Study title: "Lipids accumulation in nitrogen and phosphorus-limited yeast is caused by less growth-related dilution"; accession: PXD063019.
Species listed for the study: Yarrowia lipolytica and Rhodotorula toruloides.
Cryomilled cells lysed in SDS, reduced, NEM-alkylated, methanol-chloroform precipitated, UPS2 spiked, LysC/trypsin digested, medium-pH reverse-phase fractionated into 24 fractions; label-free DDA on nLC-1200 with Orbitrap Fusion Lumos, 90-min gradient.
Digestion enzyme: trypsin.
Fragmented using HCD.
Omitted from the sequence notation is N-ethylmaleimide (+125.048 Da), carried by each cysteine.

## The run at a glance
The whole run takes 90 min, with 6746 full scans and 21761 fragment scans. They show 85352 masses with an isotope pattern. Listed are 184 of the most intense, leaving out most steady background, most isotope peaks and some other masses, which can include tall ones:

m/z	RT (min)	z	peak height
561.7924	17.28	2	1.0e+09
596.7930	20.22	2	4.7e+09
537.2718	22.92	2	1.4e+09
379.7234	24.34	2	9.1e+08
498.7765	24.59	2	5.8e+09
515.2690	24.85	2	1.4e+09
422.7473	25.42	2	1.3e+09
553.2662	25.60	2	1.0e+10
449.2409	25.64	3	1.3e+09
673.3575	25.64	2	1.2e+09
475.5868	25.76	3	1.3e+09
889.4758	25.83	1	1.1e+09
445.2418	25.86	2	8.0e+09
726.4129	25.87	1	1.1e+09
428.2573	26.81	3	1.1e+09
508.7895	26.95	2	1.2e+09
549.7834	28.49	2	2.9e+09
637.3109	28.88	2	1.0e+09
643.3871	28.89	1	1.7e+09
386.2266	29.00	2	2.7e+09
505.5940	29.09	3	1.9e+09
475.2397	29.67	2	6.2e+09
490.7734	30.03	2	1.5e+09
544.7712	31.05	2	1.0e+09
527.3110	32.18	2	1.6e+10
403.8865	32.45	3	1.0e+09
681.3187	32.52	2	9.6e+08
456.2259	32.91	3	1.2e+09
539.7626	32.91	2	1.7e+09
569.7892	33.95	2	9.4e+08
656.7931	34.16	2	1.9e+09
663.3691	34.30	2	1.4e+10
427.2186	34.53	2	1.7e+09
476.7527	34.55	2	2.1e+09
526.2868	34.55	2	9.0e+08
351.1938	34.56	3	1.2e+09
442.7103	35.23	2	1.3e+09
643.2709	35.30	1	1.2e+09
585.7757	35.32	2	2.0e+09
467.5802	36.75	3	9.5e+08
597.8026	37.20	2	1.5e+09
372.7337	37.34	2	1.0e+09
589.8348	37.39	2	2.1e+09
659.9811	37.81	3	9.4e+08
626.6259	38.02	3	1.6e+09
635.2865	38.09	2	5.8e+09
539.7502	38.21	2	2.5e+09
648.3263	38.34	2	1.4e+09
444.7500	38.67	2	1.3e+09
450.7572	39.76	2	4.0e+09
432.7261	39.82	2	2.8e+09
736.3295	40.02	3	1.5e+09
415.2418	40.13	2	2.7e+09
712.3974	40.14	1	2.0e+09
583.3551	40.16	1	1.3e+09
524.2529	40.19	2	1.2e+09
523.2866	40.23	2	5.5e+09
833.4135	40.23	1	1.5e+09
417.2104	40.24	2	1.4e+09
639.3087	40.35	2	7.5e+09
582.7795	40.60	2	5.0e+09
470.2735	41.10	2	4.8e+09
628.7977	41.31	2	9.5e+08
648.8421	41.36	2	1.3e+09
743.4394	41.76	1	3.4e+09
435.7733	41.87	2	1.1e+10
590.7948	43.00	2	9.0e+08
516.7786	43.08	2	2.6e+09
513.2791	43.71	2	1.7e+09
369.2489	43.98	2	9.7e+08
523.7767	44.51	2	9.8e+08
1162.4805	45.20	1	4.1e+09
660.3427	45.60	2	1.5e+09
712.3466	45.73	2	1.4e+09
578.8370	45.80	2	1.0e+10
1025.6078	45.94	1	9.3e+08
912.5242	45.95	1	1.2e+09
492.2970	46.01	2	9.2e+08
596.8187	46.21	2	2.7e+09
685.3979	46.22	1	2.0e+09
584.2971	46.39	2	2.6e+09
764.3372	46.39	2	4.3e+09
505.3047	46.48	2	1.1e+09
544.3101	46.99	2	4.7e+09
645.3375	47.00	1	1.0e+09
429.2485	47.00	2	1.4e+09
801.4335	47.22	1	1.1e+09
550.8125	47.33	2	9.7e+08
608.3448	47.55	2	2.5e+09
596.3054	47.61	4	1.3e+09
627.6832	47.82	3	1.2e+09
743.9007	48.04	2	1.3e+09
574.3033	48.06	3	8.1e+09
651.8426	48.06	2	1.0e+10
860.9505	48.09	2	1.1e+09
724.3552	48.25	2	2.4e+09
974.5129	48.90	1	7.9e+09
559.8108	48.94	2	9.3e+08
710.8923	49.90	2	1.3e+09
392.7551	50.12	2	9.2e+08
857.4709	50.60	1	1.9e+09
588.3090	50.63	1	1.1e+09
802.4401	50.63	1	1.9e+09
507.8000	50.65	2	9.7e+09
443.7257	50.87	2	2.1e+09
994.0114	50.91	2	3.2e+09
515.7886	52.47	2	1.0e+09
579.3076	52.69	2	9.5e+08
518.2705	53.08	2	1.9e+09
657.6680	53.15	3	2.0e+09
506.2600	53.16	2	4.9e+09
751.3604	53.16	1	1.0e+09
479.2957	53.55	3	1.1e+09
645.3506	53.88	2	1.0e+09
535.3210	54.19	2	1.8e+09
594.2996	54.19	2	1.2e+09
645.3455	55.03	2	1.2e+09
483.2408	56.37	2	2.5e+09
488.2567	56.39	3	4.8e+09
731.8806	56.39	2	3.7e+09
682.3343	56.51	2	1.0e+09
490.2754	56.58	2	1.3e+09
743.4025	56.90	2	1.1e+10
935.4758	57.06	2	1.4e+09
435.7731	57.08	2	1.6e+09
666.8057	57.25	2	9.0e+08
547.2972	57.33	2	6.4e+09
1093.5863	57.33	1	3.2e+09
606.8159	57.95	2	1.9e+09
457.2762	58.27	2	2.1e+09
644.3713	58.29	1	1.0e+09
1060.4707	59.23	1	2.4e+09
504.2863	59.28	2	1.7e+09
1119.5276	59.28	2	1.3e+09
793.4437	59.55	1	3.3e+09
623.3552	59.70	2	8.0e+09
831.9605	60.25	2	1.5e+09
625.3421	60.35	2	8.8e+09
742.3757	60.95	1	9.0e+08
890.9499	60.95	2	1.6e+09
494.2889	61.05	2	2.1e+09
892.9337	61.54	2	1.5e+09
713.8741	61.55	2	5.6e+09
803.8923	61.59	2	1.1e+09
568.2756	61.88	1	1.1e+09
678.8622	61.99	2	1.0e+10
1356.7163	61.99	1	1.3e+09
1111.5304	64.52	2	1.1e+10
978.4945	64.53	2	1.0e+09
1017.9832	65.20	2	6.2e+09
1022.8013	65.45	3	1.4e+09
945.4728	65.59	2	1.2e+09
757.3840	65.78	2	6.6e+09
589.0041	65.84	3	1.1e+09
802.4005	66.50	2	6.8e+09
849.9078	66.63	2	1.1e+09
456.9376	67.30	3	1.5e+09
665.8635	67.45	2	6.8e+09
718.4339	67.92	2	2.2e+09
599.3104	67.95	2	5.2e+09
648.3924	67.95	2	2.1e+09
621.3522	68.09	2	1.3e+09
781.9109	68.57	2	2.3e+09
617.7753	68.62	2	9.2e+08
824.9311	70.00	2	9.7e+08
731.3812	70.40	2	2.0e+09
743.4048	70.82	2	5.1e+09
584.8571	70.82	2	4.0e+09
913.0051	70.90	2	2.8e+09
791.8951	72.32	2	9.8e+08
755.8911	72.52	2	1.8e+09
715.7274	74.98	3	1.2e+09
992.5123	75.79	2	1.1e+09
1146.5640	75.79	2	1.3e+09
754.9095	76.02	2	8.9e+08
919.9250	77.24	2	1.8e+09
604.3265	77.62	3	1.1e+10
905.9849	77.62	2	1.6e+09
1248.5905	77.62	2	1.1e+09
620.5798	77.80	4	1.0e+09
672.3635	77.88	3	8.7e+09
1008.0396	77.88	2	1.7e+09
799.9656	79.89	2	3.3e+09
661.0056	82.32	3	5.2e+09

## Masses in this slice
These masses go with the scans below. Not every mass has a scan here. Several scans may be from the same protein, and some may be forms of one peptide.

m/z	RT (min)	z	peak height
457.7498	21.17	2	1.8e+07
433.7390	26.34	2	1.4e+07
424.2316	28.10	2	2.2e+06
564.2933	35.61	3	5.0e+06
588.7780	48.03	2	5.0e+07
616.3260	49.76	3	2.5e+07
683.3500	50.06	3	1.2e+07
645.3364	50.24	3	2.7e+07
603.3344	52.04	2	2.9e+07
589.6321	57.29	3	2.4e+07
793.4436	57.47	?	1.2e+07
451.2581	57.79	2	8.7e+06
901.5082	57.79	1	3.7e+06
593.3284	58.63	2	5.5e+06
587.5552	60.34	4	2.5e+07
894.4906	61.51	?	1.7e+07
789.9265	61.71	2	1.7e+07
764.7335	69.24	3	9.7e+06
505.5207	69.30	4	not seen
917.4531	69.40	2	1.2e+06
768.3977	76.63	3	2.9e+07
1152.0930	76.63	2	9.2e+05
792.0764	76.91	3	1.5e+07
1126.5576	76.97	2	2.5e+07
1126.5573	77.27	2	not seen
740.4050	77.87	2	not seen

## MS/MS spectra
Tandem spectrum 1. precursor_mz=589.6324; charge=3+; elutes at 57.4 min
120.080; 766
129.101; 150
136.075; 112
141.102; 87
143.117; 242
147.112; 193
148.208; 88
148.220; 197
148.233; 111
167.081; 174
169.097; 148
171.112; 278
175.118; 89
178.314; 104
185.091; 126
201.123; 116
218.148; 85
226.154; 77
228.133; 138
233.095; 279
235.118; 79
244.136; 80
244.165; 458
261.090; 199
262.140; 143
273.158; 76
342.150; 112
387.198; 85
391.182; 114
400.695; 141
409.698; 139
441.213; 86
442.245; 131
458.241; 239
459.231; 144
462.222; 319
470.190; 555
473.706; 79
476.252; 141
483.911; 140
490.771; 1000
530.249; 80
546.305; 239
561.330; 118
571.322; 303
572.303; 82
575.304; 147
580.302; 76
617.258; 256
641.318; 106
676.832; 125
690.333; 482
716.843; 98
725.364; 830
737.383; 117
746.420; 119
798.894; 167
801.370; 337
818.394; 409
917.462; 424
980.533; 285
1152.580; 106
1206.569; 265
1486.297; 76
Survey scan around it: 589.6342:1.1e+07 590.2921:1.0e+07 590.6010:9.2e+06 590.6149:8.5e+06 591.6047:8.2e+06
Ion assignments: Imm-F (120.080), y1-H2O (129.101), a2 (143.117), y1 (147.112), b2 (171.112), y2-H2O (226.154), y2 (244.165), y7++ (442.245), internal PAEGD (470.190), y13+++ (483.911), y8++ (490.771), y11++ (641.318), y12++ (676.832), y13-NH3++ (716.843), y13++ (725.364), y6 (746.420), y14++ (798.894), y8 (980.533), y10 (1152.580)
Ranked matches: {"VAFPAEGDPHQNLFPK": 0.99}

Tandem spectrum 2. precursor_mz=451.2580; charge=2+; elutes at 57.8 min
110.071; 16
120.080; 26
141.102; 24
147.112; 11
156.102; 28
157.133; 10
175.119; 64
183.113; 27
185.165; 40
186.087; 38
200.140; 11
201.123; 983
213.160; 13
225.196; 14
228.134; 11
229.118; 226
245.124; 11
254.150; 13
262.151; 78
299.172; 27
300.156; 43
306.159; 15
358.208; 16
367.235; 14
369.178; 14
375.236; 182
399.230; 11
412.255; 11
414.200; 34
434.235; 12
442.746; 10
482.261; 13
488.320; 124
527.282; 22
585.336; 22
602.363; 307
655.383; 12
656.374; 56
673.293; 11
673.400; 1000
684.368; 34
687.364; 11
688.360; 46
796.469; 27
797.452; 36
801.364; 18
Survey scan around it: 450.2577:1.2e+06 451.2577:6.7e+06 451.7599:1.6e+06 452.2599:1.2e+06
Ion assignments: y1 (175.119), internal AN (186.087), internal NI-CO (200.140), a2 (201.123), internal NI (228.134), b2 (229.118), y2-NH3 (245.124), y2 (262.151), internal IAN (299.172), b3 (300.156), y3-NH3 (358.208), y3 (375.236), internal IANI (412.255), b4 (414.200), p-NH3++ (442.746), y4 (488.320), b5 (527.282), y5-NH3 (585.336), y5 (602.363), y6-NH3 (656.374), y6 (673.400)
Ranked matches: {"DIANILSR": 0.99}

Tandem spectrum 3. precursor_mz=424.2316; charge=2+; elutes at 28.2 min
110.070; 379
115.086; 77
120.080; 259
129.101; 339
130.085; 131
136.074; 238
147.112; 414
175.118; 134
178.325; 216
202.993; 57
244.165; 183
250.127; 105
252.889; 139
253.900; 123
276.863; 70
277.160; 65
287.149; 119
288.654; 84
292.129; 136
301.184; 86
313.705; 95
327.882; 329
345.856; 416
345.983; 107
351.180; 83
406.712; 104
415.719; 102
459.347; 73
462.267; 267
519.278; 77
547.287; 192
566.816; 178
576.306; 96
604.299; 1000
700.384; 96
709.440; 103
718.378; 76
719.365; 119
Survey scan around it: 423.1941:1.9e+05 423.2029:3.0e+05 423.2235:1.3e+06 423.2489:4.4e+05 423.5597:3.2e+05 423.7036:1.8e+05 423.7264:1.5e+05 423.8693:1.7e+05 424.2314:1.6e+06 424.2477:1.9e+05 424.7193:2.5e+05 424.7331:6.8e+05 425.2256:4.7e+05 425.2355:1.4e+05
Ion assignments: Imm-F (120.080), y1-H2O (129.101), y1-NH3 (130.085), y1 (147.112), y2 (244.165), b2-NH3 (287.149), y3 (301.184), b6++ (351.180), p-NH3++ (415.719), a4 (519.278), b4 (547.287), a5 (576.306), b5 (604.299), y6 (700.384)
Ranked matches: {"FRGWGPK": 0.85, "something else": 0.15}

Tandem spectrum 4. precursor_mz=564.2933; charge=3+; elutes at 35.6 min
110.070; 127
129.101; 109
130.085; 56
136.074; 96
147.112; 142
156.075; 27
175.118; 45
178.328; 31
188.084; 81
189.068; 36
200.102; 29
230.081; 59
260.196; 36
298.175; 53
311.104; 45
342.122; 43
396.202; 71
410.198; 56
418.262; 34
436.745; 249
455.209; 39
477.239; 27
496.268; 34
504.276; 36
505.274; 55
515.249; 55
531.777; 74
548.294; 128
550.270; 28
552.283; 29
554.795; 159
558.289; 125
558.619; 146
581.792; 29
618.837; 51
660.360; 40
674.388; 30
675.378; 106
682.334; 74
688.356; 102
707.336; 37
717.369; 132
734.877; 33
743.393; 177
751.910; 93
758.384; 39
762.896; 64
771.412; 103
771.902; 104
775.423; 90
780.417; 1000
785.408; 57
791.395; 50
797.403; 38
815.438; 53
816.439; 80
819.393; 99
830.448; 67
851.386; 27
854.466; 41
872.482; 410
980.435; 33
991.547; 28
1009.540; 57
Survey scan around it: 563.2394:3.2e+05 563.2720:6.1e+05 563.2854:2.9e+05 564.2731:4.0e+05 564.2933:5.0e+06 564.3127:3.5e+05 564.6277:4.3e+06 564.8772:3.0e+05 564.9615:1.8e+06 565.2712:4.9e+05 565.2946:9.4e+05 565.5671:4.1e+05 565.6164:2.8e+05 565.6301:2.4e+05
Ion assignments: Imm-H (110.070), y1-H2O (129.101), y1-NH3 (130.085), y1 (147.112), y2 (260.196), b3 (342.122), b7++ (410.198), y4 (418.262), y8++ (436.745), b4 (455.209), y9-H2O++ (496.268), y9++ (505.274), p-H2O+++ (558.289), p-NH3+++ (558.619), y11++ (618.837), y6 (674.388), y12++ (675.378), b6 (682.334), b13-H2O++ (707.336), y7 (775.423), a7 (791.395), b7 (819.393), y8-H2O (854.466), y8 (872.482), y9 (1009.540)
Ranked matches: {"M[Oxidation]GHLLNHPTQQGTLK": 0.90, "MGH[Oxidation]LLNHPTQQGTLK": 0.10}
The doubt is over which residue is modified.

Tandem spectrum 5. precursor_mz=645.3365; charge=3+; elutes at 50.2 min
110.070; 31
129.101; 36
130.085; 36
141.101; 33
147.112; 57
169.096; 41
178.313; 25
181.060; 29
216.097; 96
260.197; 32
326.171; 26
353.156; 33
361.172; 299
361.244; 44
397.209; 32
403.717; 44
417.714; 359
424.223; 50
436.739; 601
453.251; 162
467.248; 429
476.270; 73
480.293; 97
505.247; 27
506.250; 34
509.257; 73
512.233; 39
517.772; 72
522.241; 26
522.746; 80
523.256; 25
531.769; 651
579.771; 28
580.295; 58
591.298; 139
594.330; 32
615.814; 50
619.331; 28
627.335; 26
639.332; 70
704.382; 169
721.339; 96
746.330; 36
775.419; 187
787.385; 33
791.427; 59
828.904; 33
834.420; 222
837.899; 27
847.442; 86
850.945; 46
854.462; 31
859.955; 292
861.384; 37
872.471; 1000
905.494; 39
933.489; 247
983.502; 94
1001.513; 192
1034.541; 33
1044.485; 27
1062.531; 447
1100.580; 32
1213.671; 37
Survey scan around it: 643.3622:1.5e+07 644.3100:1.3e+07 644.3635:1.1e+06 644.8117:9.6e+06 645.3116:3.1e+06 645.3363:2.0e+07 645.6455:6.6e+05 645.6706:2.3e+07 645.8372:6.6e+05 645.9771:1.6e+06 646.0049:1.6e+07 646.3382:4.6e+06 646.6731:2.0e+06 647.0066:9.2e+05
Ion assignments: Imm-H (110.070), y1-H2O (129.101), y1-NH3 (130.085), internal PA-CO (141.101), y1 (147.112), internal PA (169.096), b2 (216.097), y2 (260.197), internal PDL (326.171), b3 (353.156), b6++ (361.172), y3 (361.244), internal VEPA (397.209), b7++ (417.714), y8++ (436.739), b8++ (467.248), y4 (476.270), internal HRPD (506.250), b4 (509.257), internal PALDD (512.233), b9-NH3++ (523.256), b9++ (531.769), b10++ (580.295), y5 (591.298), b11++ (615.814), p-H2O+++ (639.332), y6 (704.382), b6 (721.339), y7 (775.419), b14++ (787.385), y14++ (791.427), b15-H2O++ (828.904), b7 (834.420), b15++ (837.899), y15-H2O++ (850.945), y8-H2O (854.462), y15++ (859.955), y8 (872.471), a8 (905.494), b8 (933.489), y9-H2O (983.502), y9 (1001.513), a9 (1034.541), b9 (1062.531), y10 (1100.580), y11 (1213.671)
Ranked matches: {"SQHRPDLVEPALDDTLK": 0.99}

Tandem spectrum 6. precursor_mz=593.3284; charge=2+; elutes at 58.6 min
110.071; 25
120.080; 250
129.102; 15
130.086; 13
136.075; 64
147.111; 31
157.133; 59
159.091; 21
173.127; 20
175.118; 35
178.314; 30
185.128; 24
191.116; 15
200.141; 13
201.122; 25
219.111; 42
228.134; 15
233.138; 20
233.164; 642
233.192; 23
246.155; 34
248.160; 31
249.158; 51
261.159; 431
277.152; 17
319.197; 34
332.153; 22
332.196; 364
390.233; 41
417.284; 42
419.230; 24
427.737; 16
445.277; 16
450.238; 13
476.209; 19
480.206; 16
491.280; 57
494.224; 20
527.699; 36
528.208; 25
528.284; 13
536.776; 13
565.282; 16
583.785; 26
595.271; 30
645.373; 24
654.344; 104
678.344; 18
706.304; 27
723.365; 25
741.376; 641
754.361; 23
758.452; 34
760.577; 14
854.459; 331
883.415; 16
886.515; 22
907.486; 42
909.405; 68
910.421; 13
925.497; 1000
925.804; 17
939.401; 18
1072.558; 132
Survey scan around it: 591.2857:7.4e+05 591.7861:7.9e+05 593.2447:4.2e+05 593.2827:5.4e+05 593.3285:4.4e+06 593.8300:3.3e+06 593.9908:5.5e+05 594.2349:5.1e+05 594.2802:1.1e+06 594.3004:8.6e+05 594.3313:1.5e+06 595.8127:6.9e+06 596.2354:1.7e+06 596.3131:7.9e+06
Ion assignments: Imm-F (120.080), y1-H2O (129.102), y1-NH3 (130.086), Imm-Y (136.075), y1 (147.111), internal AI-CO (157.133), internal IS-CO (173.127), internal AI (185.128), internal FA-CO (191.116), internal IS (201.122), internal FA (219.111), a2 (233.164), y2 (248.160), b2 (261.159), y3 (319.197), b3 (332.196), y4 (390.233), a4 (417.284), internal FAIS (419.230), y8++ (427.737), b4 (445.277), y5 (491.280), y6 (654.344), y7-H2O (723.365), y7 (741.376), y8 (854.459), y9-H2O (907.486), y9 (925.497), y10 (1072.558)
Ranked matches: {"LFAISYTAATK": 0.99}

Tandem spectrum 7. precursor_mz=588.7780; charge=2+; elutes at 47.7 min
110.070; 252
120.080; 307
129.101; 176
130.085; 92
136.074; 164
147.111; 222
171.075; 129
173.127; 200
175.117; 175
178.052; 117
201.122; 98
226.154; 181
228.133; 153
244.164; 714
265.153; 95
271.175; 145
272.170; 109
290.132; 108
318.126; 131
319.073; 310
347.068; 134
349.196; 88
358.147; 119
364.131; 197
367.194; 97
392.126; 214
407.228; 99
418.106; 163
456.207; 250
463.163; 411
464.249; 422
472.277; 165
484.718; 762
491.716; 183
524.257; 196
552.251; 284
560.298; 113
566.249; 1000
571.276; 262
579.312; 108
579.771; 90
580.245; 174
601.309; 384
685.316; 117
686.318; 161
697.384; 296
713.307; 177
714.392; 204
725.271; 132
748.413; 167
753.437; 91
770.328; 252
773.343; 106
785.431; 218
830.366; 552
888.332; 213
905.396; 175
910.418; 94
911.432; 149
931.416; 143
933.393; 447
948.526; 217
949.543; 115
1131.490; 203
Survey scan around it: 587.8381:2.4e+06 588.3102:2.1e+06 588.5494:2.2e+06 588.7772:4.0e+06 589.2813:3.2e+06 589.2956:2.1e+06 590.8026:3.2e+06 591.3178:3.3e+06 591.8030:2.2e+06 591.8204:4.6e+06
Ion assignments: Imm-H (110.070), y1-H2O (129.101), y1-NH3 (130.085), Imm-Y (136.074), y1 (147.111), y2-H2O (226.154), y2 (244.164), internal HGY (358.147), a2 (364.131), b2 (392.126), y3 (407.228), b3 (463.163), y4 (464.249), p-H2O++ (579.771), y5 (601.309), a5 (685.316), b5 (713.307), y6 (714.392), b6 (770.328), y7 (785.431), a7 (905.396), b7 (933.393)
Ranked matches: {"CYALHGYPK": 0.99}

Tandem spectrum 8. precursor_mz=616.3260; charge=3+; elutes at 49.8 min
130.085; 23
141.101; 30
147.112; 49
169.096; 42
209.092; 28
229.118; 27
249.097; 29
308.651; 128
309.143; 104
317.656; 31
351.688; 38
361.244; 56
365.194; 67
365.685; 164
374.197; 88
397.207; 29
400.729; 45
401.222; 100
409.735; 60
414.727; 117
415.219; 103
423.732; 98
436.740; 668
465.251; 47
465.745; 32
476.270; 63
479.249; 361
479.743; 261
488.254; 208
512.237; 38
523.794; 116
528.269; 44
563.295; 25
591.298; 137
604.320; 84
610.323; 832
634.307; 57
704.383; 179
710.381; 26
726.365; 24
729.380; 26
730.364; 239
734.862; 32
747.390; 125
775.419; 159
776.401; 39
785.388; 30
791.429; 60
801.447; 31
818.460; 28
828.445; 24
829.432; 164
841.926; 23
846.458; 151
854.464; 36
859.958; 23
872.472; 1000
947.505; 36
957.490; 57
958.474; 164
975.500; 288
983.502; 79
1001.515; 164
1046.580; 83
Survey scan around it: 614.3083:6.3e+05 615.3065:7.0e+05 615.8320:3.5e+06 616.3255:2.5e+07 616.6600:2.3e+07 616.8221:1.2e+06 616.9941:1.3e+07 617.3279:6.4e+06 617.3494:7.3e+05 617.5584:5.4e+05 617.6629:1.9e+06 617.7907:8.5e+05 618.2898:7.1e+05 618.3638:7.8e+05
Compared with scan 5, this peptide measures about 87.03 Da lighter. Recurring here: that scan's y5, y6, y7, y8, y8++, y9, y14++ and y15++. Shifted by that mass, divided by the ion's charge: scan 5's b6 to 634.307 (b5 here), b6++ to 317.656 (b5++ here), b7 to 747.390 (b6 here), b7++ to 374.197 (b6++ here), b8 to 846.458 (b7 here).
Ion assignments: y1-NH3 (130.085), internal PA-CO (141.101), y1 (147.112), internal PA (169.096), internal DL (229.118), b2-NH3 (249.097), b5-H2O++ (308.651), b5-NH3++ (309.143), b5++ (317.656), y3 (361.244), b6-H2O++ (365.194), b6-NH3++ (365.685), b6++ (374.197), internal VEPA (397.207), b7-H2O++ (414.727), b7-NH3++ (415.219), b7++ (423.732), y8++ (436.740), y4 (476.270), b8-H2O++ (479.249), b8-NH3++ (479.743), b8++ (488.254), internal PALDD (512.237), b9-NH3++ (528.269), b10-H2O++ (563.295), y5 (591.298), p-H2O+++ (610.323), b5 (634.307), y6 (704.383), b6-H2O (729.380), b6-NH3 (730.364), b13-H2O++ (734.862), b6 (747.390), y7 (775.419), b14-H2O++ (785.388), y14++ (791.429), a7 (818.460), b7-H2O (828.445), b7-NH3 (829.432), b15-H2O++ (841.926), b7 (846.458), y8-H2O (854.464), y15++ (859.958), y8 (872.472), a8 (947.505), b8-H2O (957.490), b8-NH3 (958.474), b8 (975.500), y9-H2O (983.502), y9 (1001.515)
Ranked matches: {"QHRPDLVEPALDDTLK": 0.99}

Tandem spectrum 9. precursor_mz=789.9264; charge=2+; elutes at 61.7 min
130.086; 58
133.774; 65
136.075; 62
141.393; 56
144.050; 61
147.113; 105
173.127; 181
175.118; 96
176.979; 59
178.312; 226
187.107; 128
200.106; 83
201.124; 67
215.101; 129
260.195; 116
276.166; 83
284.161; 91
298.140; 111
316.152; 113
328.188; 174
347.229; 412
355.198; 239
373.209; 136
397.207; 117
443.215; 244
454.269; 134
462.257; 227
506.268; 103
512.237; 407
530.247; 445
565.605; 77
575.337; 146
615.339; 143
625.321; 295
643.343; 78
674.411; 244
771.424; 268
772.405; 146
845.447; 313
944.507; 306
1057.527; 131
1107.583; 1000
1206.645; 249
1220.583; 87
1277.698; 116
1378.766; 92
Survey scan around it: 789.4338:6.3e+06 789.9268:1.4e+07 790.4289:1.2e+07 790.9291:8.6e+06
Ion assignments: Imm-Y (136.075), a2 (173.127), y1 (175.118), b2 (201.124), y2 (276.166), b3-H2O (284.161), b4-H2O (355.198), b4 (373.209), b5-H2O (454.269), y7 (845.447), y8 (944.507), y9 (1107.583), y10 (1206.645), y11 (1277.698)
Ranked matches: {"SLTAVYVDQNLVTR": 0.99}

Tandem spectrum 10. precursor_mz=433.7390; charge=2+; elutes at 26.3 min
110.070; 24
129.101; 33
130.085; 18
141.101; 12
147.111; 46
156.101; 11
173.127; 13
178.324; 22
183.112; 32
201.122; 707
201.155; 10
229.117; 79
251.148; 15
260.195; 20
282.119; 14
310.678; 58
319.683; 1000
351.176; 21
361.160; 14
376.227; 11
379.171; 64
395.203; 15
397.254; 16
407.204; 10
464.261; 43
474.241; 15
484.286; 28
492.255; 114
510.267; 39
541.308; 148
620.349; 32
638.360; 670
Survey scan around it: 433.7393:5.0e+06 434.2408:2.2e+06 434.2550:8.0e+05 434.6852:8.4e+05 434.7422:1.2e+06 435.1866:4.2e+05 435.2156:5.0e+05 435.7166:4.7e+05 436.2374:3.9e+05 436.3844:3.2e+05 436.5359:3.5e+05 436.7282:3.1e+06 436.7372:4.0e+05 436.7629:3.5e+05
Ion assignments: Imm-H (110.070), y1-H2O (129.101), y1-NH3 (130.085), y1 (147.111), a2 (201.122), b2 (229.117), internal HL (251.148), y2 (260.195), internal GSH (282.119), y6-H2O++ (310.678), y6++ (319.683), y7++ (376.227), internal PGSH (379.171), internal GSHL (395.203), y3 (397.254), y4 (484.286), internal PGSHL (492.255), y5 (541.308), y6-H2O (620.349), y6 (638.360)
Ranked matches: {"DLPGSHLK": 0.99}

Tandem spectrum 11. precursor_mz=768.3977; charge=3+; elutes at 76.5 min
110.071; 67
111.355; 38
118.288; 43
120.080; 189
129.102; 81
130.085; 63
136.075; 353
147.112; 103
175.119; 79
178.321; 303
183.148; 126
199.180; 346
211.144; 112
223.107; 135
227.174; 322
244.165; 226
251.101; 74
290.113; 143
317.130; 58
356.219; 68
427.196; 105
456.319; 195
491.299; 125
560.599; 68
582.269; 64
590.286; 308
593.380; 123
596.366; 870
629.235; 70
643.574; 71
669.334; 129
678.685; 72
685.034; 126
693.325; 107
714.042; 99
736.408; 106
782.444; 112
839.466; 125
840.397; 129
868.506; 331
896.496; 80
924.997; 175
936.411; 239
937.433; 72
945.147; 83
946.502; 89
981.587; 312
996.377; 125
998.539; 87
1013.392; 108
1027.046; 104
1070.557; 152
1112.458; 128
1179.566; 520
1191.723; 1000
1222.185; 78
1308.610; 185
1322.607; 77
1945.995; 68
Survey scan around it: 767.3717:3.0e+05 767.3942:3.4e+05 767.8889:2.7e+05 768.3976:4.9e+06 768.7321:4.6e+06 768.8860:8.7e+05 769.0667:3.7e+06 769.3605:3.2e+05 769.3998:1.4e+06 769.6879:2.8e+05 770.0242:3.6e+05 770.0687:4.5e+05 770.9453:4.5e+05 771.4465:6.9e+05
Ion assignments: Imm-H (110.071), Imm-F (120.080), y1-H2O (129.102), y1-NH3 (130.085), Imm-Y (136.075), y1 (147.112), internal PL-CO (183.148), internal LL-CO (199.180), internal PL (211.144), a2 (223.107), internal LL (227.174), b2 (251.101), b3-H2O (290.113), y4 (456.319), y8++ (491.299), y5 (593.380), y10++ (596.366), y19+++ (685.034), y20+++ (714.042), y14++ (782.444), y15++ (839.466), y7 (868.506), y16++ (896.496), y17++ (924.997), y8 (981.587), b10-NH3 (996.377), y18++ (998.539), b10 (1013.392), y19++ (1027.046), y20++ (1070.557), b11 (1112.458), y10 (1191.723), b13 (1322.607)
Ranked matches: {"YSGFGNNSEGVPLLFQHPIVK": 0.99}

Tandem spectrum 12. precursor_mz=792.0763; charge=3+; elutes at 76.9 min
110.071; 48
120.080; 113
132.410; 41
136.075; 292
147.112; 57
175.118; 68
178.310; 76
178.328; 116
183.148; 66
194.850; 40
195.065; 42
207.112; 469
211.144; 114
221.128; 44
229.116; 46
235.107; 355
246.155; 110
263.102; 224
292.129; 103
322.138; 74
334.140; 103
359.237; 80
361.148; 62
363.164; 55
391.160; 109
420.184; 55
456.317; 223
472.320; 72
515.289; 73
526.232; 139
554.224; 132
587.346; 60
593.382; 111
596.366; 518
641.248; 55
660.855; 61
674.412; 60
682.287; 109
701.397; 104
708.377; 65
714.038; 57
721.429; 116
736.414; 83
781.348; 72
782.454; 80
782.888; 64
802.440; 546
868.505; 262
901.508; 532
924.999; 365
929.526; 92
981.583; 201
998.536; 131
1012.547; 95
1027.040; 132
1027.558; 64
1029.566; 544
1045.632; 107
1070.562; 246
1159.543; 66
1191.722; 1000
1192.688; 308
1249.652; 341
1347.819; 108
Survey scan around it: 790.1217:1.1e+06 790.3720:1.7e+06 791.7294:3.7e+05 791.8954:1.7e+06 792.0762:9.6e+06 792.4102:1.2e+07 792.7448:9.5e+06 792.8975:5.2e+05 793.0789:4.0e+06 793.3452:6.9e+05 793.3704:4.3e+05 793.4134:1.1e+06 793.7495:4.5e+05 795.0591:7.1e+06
Relative to scan 11, the neutral mass is about 71.04 Da heavier. Shared peaks include scan 11's y10, y10++, y14++, y17++, y18++, y19++, y20++ and y20+++. Shifted by that mass: that scan's b2 to 322.138 (b3 here).
Ion assignments: Imm-H (110.071), Imm-F (120.080), Imm-Y (136.075), y1 (147.112), internal PL-CO (183.148), a2 (207.112), internal PL (211.144), b2 (235.107), internal SGF (292.129), b3 (322.138), b4-H2O (361.148), y4 (456.317), b5 (526.232), y5 (593.382), y10++ (596.366), y12++ (674.412), y20+++ (714.038), y6 (721.429), internal PLLFQH (736.414), y14++ (782.454), y7 (868.505), y17++ (924.999), y8 (981.583), y18++ (998.536), y19++ (1027.040), y20++ (1070.562), y10 (1191.722), y12 (1347.819)
Ranked matches: {"AYSGFGNNSEGVPLLFQHPIVK": 0.99}

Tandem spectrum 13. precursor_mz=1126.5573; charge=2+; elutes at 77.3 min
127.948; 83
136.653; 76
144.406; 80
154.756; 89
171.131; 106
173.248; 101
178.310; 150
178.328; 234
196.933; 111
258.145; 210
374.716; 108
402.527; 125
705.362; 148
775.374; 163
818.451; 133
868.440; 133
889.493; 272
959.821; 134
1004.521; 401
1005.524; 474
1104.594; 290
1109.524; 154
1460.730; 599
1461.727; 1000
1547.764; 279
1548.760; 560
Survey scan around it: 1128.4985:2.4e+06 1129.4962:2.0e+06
Ion assignments: b3 (258.145), b7 (705.362), b8-NH3 (775.374), y8 (818.451), y9 (889.493), y10 (1004.521), y10 iso1 (1005.524), y14 (1460.730), y14 iso1 (1461.727), b15 (1547.764)
Ranked matches: {"SIGVSNFSPEMVDAITEATGVK": 0.90}

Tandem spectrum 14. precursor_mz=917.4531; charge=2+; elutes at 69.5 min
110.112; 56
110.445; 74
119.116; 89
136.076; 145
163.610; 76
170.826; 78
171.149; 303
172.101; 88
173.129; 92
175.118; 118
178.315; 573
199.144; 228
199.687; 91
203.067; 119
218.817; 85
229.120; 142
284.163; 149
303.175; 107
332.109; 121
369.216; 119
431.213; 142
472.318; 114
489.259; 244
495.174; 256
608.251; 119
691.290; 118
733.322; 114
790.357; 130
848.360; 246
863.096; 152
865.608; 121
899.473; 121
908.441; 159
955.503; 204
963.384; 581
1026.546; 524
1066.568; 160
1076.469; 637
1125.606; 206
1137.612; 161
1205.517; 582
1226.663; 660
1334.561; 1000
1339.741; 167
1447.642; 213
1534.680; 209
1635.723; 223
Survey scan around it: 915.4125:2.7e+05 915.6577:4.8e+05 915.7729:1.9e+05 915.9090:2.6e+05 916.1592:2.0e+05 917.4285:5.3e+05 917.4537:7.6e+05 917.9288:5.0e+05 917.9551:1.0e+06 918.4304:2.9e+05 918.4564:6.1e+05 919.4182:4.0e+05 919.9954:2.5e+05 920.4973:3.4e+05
Ion assignments: Imm-Y (136.076), internal SDE (332.109), b4 (495.174), b5 (608.251), b6-H2O (691.290), b7-H2O (790.357), p-H2O++ (908.441), y9 (955.503), y10 (1026.546), y11 (1125.606), y12 (1226.663), y13 (1339.741)
Ranked matches: {"YSDEITVATQHPFLAAA": 0.90}

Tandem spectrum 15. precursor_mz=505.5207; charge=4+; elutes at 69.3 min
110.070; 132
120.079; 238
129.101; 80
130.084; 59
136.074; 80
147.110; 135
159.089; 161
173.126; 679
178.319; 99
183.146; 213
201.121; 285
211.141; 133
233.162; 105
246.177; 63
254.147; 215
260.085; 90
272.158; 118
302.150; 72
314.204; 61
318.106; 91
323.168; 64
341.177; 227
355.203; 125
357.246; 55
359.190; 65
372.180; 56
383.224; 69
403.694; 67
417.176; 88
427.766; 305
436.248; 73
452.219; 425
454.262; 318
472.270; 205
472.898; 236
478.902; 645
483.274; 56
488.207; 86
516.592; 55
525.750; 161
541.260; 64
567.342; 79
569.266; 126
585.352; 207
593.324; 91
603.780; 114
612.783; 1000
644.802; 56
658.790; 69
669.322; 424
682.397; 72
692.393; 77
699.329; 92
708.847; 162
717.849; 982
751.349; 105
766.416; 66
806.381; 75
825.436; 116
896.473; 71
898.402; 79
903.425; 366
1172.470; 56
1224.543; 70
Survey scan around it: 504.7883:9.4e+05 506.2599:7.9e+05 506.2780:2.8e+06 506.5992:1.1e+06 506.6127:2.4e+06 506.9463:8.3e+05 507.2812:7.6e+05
Ion assignments: Imm-H (110.070), Imm-F (120.079), y1-H2O (129.101), y1-NH3 (130.084), y1 (147.110), a2 (173.126), internal LP-CO (183.146), b2 (201.121), internal LP (211.141), internal ISA-H2O (254.147), internal ISA (272.158), b3 (314.204), y3 (355.203), b4-H2O (383.224), y7++ (403.694), y8++ (452.219), b5-H2O (454.262), b5 (472.270), y13+++ (478.902), y14+++ (516.592), y9++ (525.750), y5 (541.260), b6-H2O (567.342), y10++ (569.266), b6 (585.352), y11-H2O++ (603.780), y11++ (612.783), y6 (669.322), b7 (682.397), y13-H2O++ (708.847), y13++ (717.849), y7 (806.381), y8 (903.425)
Ranked matches: {"SLISALPLSSFPHQADAHK": 0.99}

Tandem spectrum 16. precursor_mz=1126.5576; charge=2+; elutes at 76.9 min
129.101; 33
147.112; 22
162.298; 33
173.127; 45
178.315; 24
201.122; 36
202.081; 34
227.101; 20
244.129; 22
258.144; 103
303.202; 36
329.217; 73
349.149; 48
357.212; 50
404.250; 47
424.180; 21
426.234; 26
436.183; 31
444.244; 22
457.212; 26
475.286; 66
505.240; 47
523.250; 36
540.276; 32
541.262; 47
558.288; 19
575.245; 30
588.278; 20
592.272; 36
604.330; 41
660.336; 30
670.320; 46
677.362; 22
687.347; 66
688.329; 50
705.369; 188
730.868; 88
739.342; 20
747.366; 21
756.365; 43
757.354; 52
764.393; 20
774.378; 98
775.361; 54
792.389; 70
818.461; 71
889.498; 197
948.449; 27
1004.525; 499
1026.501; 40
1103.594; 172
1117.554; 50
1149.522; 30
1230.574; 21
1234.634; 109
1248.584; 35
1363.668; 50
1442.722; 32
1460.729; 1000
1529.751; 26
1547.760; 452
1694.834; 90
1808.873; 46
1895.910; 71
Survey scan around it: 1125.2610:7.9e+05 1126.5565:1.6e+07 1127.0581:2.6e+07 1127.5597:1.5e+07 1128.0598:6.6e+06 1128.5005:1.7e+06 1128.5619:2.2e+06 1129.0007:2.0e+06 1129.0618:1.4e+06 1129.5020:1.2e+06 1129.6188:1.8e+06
The same precursor as scan 13 and at about the same time. The peaks in common include that scan's b3, y8, y9, y10 and y14.
Ion assignments: y1-H2O (129.101), y1 (147.112), a2 (173.127), b2 (201.122), internal SN (202.081), internal PE (227.101), internal GVS (244.129), b3 (258.144), y3 (303.202), a4 (329.217), internal SNF (349.149), b4 (357.212), y4 (404.250), b5-H2O (426.234), internal SNFS (436.183), b5 (444.244), internal PEMV (457.212), y5 (475.286), b6-H2O (540.276), b6-NH3 (541.262), b6 (558.288), y6 (604.330), b7-H2O (687.347), b7-NH3 (688.329), y14++ (730.868), a8 (764.393), y15++ (774.378), b8-NH3 (775.361), b8 (792.389), y8 (818.461), y9 (889.498), y18++ (948.449), y10 (1004.525), y20++ (1026.501), y11 (1103.594), p-H2O++ (1117.554), b11 (1149.522), b12-H2O (1230.574), y12 (1234.634), b12 (1248.584), y13 (1363.668), y14-H2O (1442.722), y14 (1460.729), y16 (1694.834), y17 (1808.873), y18 (1895.910)
Ranked matches: {"SIGVSNFSPEMVDAITEATGVK": 0.99}

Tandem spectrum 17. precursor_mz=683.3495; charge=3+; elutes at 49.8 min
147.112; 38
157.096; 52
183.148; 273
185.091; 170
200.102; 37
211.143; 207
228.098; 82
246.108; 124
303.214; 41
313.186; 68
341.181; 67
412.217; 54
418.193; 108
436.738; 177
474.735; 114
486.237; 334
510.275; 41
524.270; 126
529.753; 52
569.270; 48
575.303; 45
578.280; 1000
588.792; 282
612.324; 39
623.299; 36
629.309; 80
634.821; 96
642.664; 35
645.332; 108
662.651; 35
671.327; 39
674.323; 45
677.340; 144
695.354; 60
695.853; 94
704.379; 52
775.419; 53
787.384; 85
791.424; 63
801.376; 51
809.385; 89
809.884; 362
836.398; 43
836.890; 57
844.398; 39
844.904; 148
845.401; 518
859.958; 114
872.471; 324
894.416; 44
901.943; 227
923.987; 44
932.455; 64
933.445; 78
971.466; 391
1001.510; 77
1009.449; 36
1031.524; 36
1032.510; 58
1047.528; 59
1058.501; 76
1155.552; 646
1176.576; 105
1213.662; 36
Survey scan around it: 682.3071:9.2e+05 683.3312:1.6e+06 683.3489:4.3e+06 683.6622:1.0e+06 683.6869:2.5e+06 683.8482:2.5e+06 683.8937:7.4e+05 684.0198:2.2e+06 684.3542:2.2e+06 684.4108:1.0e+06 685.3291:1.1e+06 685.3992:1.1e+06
Relative to scan 5, this peptide measures about 114.04 Da heavier. Recurring here: scan 5's y6, y7, y8, y8++, y9, y11, y14++ and y15++. Shifted by that mass, divided by the ion's charge: that scan's b4 to 623.299 (b5 here), b6++ to 418.193 (b7++ here), b7++ to 474.735 (b8++ here), b8 to 1047.528 (b9 here), b8++ to 524.270 (b9++ here).
Ion assignments: y1 (147.112), b7++ (418.193), y8++ (436.738), b8++ (474.735), b9++ (524.270), b10++ (588.792), b5 (623.299), y17+++ (645.332), p-H2O+++ (677.340), y6 (704.379), y7 (775.419), y14++ (791.424), b15++ (844.398), y15++ (859.958), y8 (872.471), y16++ (923.987), y9 (1001.510), b9 (1047.528), b10 (1176.576), y11 (1213.662)
Ranked matches: {"NSQHRPDLVEPALDDTLK": 0.99}

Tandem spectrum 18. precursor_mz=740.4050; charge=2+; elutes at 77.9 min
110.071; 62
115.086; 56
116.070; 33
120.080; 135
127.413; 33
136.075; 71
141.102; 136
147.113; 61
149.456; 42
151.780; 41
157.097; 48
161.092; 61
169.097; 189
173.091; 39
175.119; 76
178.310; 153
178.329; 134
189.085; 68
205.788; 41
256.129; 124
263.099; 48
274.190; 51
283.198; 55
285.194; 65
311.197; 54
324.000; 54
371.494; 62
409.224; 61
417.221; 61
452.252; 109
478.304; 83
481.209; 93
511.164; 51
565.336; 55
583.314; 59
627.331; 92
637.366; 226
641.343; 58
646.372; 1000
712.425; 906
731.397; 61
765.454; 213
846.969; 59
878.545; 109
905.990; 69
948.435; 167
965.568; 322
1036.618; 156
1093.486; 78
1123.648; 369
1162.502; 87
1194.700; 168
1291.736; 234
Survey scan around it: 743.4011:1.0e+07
Ion assignments: Imm-F (120.080), internal PA-CO (141.102), y1 (147.113), a2 (161.092), internal PA (169.097), b2 (189.085), internal PAS (256.129), y4 (452.252), y5 (565.336), y13-H2O++ (637.366), y13++ (646.372), p-H2O++ (731.397), y7 (765.454), y8 (878.545), y9 (965.568), y10 (1036.618), y11 (1123.648), y12 (1194.700), y13 (1291.736)
Ranked matches: {"STPASASLSLLGTFK": 0.99}

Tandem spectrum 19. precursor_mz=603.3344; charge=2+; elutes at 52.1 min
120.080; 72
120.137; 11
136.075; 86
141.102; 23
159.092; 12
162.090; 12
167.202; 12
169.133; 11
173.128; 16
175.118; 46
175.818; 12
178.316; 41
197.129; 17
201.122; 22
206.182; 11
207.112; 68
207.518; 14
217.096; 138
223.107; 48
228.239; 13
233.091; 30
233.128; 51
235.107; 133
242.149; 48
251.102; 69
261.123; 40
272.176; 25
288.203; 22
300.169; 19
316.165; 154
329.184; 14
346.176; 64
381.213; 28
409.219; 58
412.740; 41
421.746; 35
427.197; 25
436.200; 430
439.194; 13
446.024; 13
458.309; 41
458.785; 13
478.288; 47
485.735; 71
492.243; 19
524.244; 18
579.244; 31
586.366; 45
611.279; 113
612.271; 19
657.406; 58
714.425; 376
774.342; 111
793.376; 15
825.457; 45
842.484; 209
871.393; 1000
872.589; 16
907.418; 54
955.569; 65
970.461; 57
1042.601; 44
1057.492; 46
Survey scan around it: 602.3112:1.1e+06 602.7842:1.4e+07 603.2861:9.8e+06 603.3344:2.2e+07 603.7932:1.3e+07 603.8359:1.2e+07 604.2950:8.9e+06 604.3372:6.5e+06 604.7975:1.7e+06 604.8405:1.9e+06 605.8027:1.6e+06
Ion assignments: Imm-Y (136.075), y1 (175.118), a2 (223.107), b2-H2O (233.091), b2 (251.102), y2 (288.203), internal SLQ (329.184), b3-H2O (346.176), y8++ (421.746), y4 (458.309), y9++ (478.288), b4 (492.243), y5 (586.366), y6 (657.406), y7 (714.425), y8-NH3 (825.457), y8 (842.484), y9 (955.569), y10 (1042.601)
Ranked matches: {"YSLQGAQAVLR": 0.99}
Probable second peptide in the scan: FSVPYSDAYR, 2+, precursor 602.78. Ions: b2 (235.107), y3 (409.219), y4 (524.244), y5 (611.279), y6 (774.342), y7 (871.393), y8 (970.461), y9 (1057.492)

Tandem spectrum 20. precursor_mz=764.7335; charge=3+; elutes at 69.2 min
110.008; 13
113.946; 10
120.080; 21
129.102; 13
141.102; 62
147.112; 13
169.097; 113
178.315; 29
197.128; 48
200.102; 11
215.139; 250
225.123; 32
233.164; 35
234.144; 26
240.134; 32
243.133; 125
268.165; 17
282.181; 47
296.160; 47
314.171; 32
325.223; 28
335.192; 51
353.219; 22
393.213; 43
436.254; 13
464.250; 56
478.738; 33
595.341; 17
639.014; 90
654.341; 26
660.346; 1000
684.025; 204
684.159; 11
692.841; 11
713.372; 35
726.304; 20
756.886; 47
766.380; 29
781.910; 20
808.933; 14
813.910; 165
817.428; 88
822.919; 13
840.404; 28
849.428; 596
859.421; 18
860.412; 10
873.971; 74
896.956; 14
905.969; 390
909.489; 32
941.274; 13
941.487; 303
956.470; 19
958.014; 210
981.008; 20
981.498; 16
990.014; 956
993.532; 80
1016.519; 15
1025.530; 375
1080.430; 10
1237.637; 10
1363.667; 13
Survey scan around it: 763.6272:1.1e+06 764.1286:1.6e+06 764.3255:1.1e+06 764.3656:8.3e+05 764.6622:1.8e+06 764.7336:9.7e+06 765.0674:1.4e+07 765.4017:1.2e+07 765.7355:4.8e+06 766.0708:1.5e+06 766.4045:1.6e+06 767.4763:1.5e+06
Ion assignments: Imm-F (120.080), y1-H2O (129.102), internal AP-CO (141.102), y1 (147.112), internal AP (169.097), a2 (215.139), b2-H2O (225.123), y2 (234.144), internal APA (240.134), b2 (243.133), internal IAP (282.181), b3-H2O (296.160), b3 (314.171), y3 (335.192), internal IAPA (353.219), b4-H2O (393.213), b5-H2O (464.250), b6 (595.341), y18+++ (660.346), y19+++ (684.025), y12++ (713.372), y13++ (756.886), y14-CH4SO++ (781.910), y14++ (813.910), b16++ (849.428), y16-CH4SO++ (873.971), y16-H2O++ (896.956), y16++ (905.969), y17-CH4SO++ (909.489), y17++ (941.487), y18-CH4SO++ (958.014), y18-H2O++ (981.008), y18-NH3++ (981.498), y18++ (990.014), y19-CH4SO++ (993.532), y19-H2O++ (1016.519), y19++ (1025.530)
Ranked matches: {"EIAPAIANSGVLREEM[Oxidation]FITSK": 0.99}

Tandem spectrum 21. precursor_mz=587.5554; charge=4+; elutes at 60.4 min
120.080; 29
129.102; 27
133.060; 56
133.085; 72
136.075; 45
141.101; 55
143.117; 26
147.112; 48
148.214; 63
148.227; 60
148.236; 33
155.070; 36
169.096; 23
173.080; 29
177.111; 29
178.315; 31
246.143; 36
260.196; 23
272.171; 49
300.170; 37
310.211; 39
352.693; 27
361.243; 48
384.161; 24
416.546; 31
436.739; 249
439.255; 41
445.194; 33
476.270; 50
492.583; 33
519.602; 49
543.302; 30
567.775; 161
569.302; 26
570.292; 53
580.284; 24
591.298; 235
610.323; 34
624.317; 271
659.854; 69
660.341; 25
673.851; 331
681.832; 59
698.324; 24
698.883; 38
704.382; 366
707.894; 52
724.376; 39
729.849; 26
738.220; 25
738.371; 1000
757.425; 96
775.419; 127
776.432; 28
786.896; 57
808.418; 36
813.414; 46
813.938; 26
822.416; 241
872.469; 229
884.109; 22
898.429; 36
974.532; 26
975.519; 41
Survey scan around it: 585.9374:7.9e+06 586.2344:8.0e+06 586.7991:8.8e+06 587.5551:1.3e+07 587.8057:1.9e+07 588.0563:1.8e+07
Against scan 17, the neutral mass is about 299.17 Da heavier. Shared peaks include that scan's y1, y6, y7, y8 and y8++. Moved by the same mass, divided by the ion's charge: that scan's b7++ to 567.775 (b9++ here), b8++ to 624.317 (b10++ here), b9++ to 673.851 (b11++ here), b10++ to 738.371 (b12++ here).
Ion assignments: y1-H2O (129.102), internal PA-CO (141.101), y1 (147.112), internal PA (169.096), y2 (260.196), b2 (300.170), y6++ (352.693), y3 (361.243), b10+++ (416.546), y8++ (436.739), internal LVEP (439.255), internal LDDT (445.194), y4 (476.270), b12+++ (492.583), b9++ (567.775), y5 (591.298), b10++ (624.317), b11++ (673.851), y6 (704.382), b12++ (738.371), y7 (775.419), b13++ (786.896), b14-H2O++ (813.414), b14++ (822.416), y8 (872.469)
Ranked matches: {"LWNSQHRPDLVEPALDDTLK": 0.99}

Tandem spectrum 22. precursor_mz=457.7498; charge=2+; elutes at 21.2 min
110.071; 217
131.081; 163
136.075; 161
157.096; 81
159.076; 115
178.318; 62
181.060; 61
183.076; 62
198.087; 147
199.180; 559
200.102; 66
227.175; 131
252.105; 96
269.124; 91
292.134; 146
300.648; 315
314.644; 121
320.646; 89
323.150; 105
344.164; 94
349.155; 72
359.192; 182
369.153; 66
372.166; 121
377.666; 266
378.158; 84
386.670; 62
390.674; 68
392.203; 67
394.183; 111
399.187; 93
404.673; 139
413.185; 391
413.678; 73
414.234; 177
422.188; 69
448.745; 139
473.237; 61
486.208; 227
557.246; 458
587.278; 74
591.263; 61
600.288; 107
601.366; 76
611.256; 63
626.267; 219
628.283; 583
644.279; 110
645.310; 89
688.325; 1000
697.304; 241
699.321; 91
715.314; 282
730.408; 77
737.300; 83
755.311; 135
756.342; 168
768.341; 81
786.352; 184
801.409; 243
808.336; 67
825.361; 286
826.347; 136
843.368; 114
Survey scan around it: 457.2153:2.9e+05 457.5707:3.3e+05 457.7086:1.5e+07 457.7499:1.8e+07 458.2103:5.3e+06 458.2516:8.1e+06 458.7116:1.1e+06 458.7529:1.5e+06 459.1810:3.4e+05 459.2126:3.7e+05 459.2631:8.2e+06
Ion assignments: a2 (199.180), b2 (227.175), y3 (359.192), y7-H2O++ (392.203), p-H2O++ (448.745), y4 (473.237), y5 (587.278), y6 (688.325), y7 (801.409)
Ranked matches: {"LLTNNPDK": 0.85, "something else": 0.15}

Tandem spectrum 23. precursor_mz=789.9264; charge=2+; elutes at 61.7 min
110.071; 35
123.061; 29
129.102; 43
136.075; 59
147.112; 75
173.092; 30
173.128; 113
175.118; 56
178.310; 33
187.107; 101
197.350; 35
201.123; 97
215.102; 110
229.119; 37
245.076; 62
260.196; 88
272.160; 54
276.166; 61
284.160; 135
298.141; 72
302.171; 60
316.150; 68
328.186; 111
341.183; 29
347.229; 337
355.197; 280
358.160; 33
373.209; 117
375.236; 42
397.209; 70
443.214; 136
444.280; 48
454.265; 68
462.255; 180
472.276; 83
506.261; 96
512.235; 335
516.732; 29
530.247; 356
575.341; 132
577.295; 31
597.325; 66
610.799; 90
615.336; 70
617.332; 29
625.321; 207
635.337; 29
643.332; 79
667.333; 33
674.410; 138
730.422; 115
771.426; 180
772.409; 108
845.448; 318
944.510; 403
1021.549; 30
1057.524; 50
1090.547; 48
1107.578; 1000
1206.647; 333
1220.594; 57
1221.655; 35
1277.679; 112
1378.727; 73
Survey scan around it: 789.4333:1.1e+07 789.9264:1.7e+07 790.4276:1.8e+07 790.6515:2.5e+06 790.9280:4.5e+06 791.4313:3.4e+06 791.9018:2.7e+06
The same precursor as scan 9 and at about the same time. Shared peaks include scan 9's b4, y1, y2, y7, y8, y9, y10 and y11.
Ion assignments: Imm-Y (136.075), internal TA (173.092), a2 (173.128), y1 (175.118), internal VD-CO (187.107), b2 (201.123), internal VD (215.102), internal TAV (272.160), y2 (276.166), b3-H2O (284.160), b3 (302.171), b4-H2O (355.197), b4 (373.209), y3 (375.236), a5 (444.280), b5-H2O (454.265), b5 (472.276), b6-H2O (617.332), b6 (635.337), y6 (730.422), y7 (845.448), y8 (944.510), y9-NH3 (1090.547), y9 (1107.578), y10 (1206.647), y11 (1277.679), y12 (1378.727)
Ranked matches: {"SLTAVYVDQNLVTR": 0.99}

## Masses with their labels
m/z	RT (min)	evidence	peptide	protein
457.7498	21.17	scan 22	LLTNNPDK	GTP cyclohydrolase II (A0A0K3C9F8)
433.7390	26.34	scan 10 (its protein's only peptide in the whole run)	DLPGSHLK	Alpha/Beta hydrolase fold (A0A0K3CUN3) (rests on one peptide)
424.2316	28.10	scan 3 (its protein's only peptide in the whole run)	FRGWGPK	phosphogluconate dehydrogenase (NADP(+)-dependent, decarboxylating) (A0A0K3CLC4) (rests on one peptide)
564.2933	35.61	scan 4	M[Oxidation]GHLLNHPTQQGTLK (site uncertain)	GTP cyclohydrolase II (A0A0K3C9F8)
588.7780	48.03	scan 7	CYALHGYPK	Transcription regulator PAB1642 (A0A511KA25)
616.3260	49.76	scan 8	QHRPDLVEPALDDTLK	Xylose reductase (A0A0K3CLY8)
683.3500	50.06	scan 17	NSQHRPDLVEPALDDTLK	Xylose reductase (A0A0K3CLY8)
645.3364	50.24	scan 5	SQHRPDLVEPALDDTLK	Xylose reductase (A0A0K3CLY8)
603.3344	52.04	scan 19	YSLQGAQAVLR	Uncharacterized protein (A0A2T0A8X5)
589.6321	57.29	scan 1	VAFPAEGDPHQNLFPK	Xylose reductase (A0A0K3CLY8)
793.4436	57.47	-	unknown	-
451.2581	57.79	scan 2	DIANILSR	Uncharacterized protein (A0A2T0A8X5)
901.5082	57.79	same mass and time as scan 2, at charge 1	DIANILSR	Uncharacterized protein (A0A2T0A8X5)
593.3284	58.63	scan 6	LFAISYTAATK	BY PROTMAP: gi|472586778|gb|EMS24297.1| U3 small nucleolar RNA-associated protein 13 [Rhodosporidium toruloides NP11] gi|647398191|emb|CDR41850.1| RHTO0S06e07074g1_1 [Rhodosporidium toruloides] (A0A0K3CG26)
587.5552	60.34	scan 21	LWNSQHRPDLVEPALDDTLK	Xylose reductase (A0A0K3CLY8)
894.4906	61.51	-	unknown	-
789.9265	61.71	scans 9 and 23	SLTAVYVDQNLVTR	BY PROTMAP: gi|472586778|gb|EMS24297.1| U3 small nucleolar RNA-associated protein 13 [Rhodosporidium toruloides NP11] gi|647398191|emb|CDR41850.1| RHTO0S06e07074g1_1 [Rhodosporidium toruloides] (A0A0K3CG26)
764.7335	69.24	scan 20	EIAPAIANSGVLREEM[Oxidation]FITSK	Xylose reductase (A0A0K3CLY8)
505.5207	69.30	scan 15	SLISALPLSSFPHQADAHK	Transcription regulator PAB1642 (A0A511KA25)
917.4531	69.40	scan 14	YSDEITVATQHPFLAAA	Transcription regulator PAB1642 (A0A511KA25)
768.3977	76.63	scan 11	YSGFGNNSEGVPLLFQHPIVK	Xylose reductase (A0A0K3CLY8)
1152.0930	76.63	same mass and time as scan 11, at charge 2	YSGFGNNSEGVPLLFQHPIVK	Xylose reductase (A0A0K3CLY8)
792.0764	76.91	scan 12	AYSGFGNNSEGVPLLFQHPIVK	Xylose reductase (A0A0K3CLY8)
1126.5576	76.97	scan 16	SIGVSNFSPEMVDAITEATGVK	Xylose reductase (A0A0K3CLY8)
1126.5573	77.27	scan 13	SIGVSNFSPEMVDAITEATGVK	Xylose reductase (A0A0K3CLY8)
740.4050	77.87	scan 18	STPASASLSLLGTFK	BY PROTMAP: gi|472586778|gb|EMS24297.1| U3 small nucleolar RNA-associated protein 13 [Rhodosporidium toruloides NP11] gi|647398191|emb|CDR41850.1| RHTO0S06e07074g1_1 [Rhodosporidium toruloides] (A0A0K3CG26)

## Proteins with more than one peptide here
- Scans 1, 5, 8, 11, 12, 13, 16, 17, 20 and 21: 9 peptides of Xylose reductase (FGENESH: predicted gene_11.74, A0A0K3CLY8). These scans cover residues 58-98, 114-129, 161-182 and 212-233 of its 326 residues.
- Scans 2 and 19: 2 peptides of Uncharacterized protein (AAT19DRAFT_14817, A0A2T0A8X5). These scans cover residues 306-316 and 324-331 of its 648 residues.
- Scans 4 and 22: 2 peptides of GTP cyclohydrolase II (FGENESH: predicted gene_2.563, A0A0K3C9F8). These scans cover residues 513-520 and 670-684 of its 720 residues.
- Scans 6, 9, 18 and 23: 3 peptides of BY PROTMAP: gi|472586778|gb|EMS24297.1| U3 small nucleolar RNA-associated protein 13 [Rhodosporidium toruloides NP11] gi|647398191|emb|CDR41850.1| RHTO0S06e07074g1_1 [Rhodosporidium toruloides] (FGENESH: predicted gene_3.463, A0A0K3CG26). These scans cover residues 321-334 and 537-562 of its 916 residues.
- Scans 7, 14 and 15: 3 peptides of Transcription regulator PAB1642 (Rt10032_c02g1196, A0A511KA25). These scans cover residues 12-28, 47-55 and 59-77 of its 306 residues.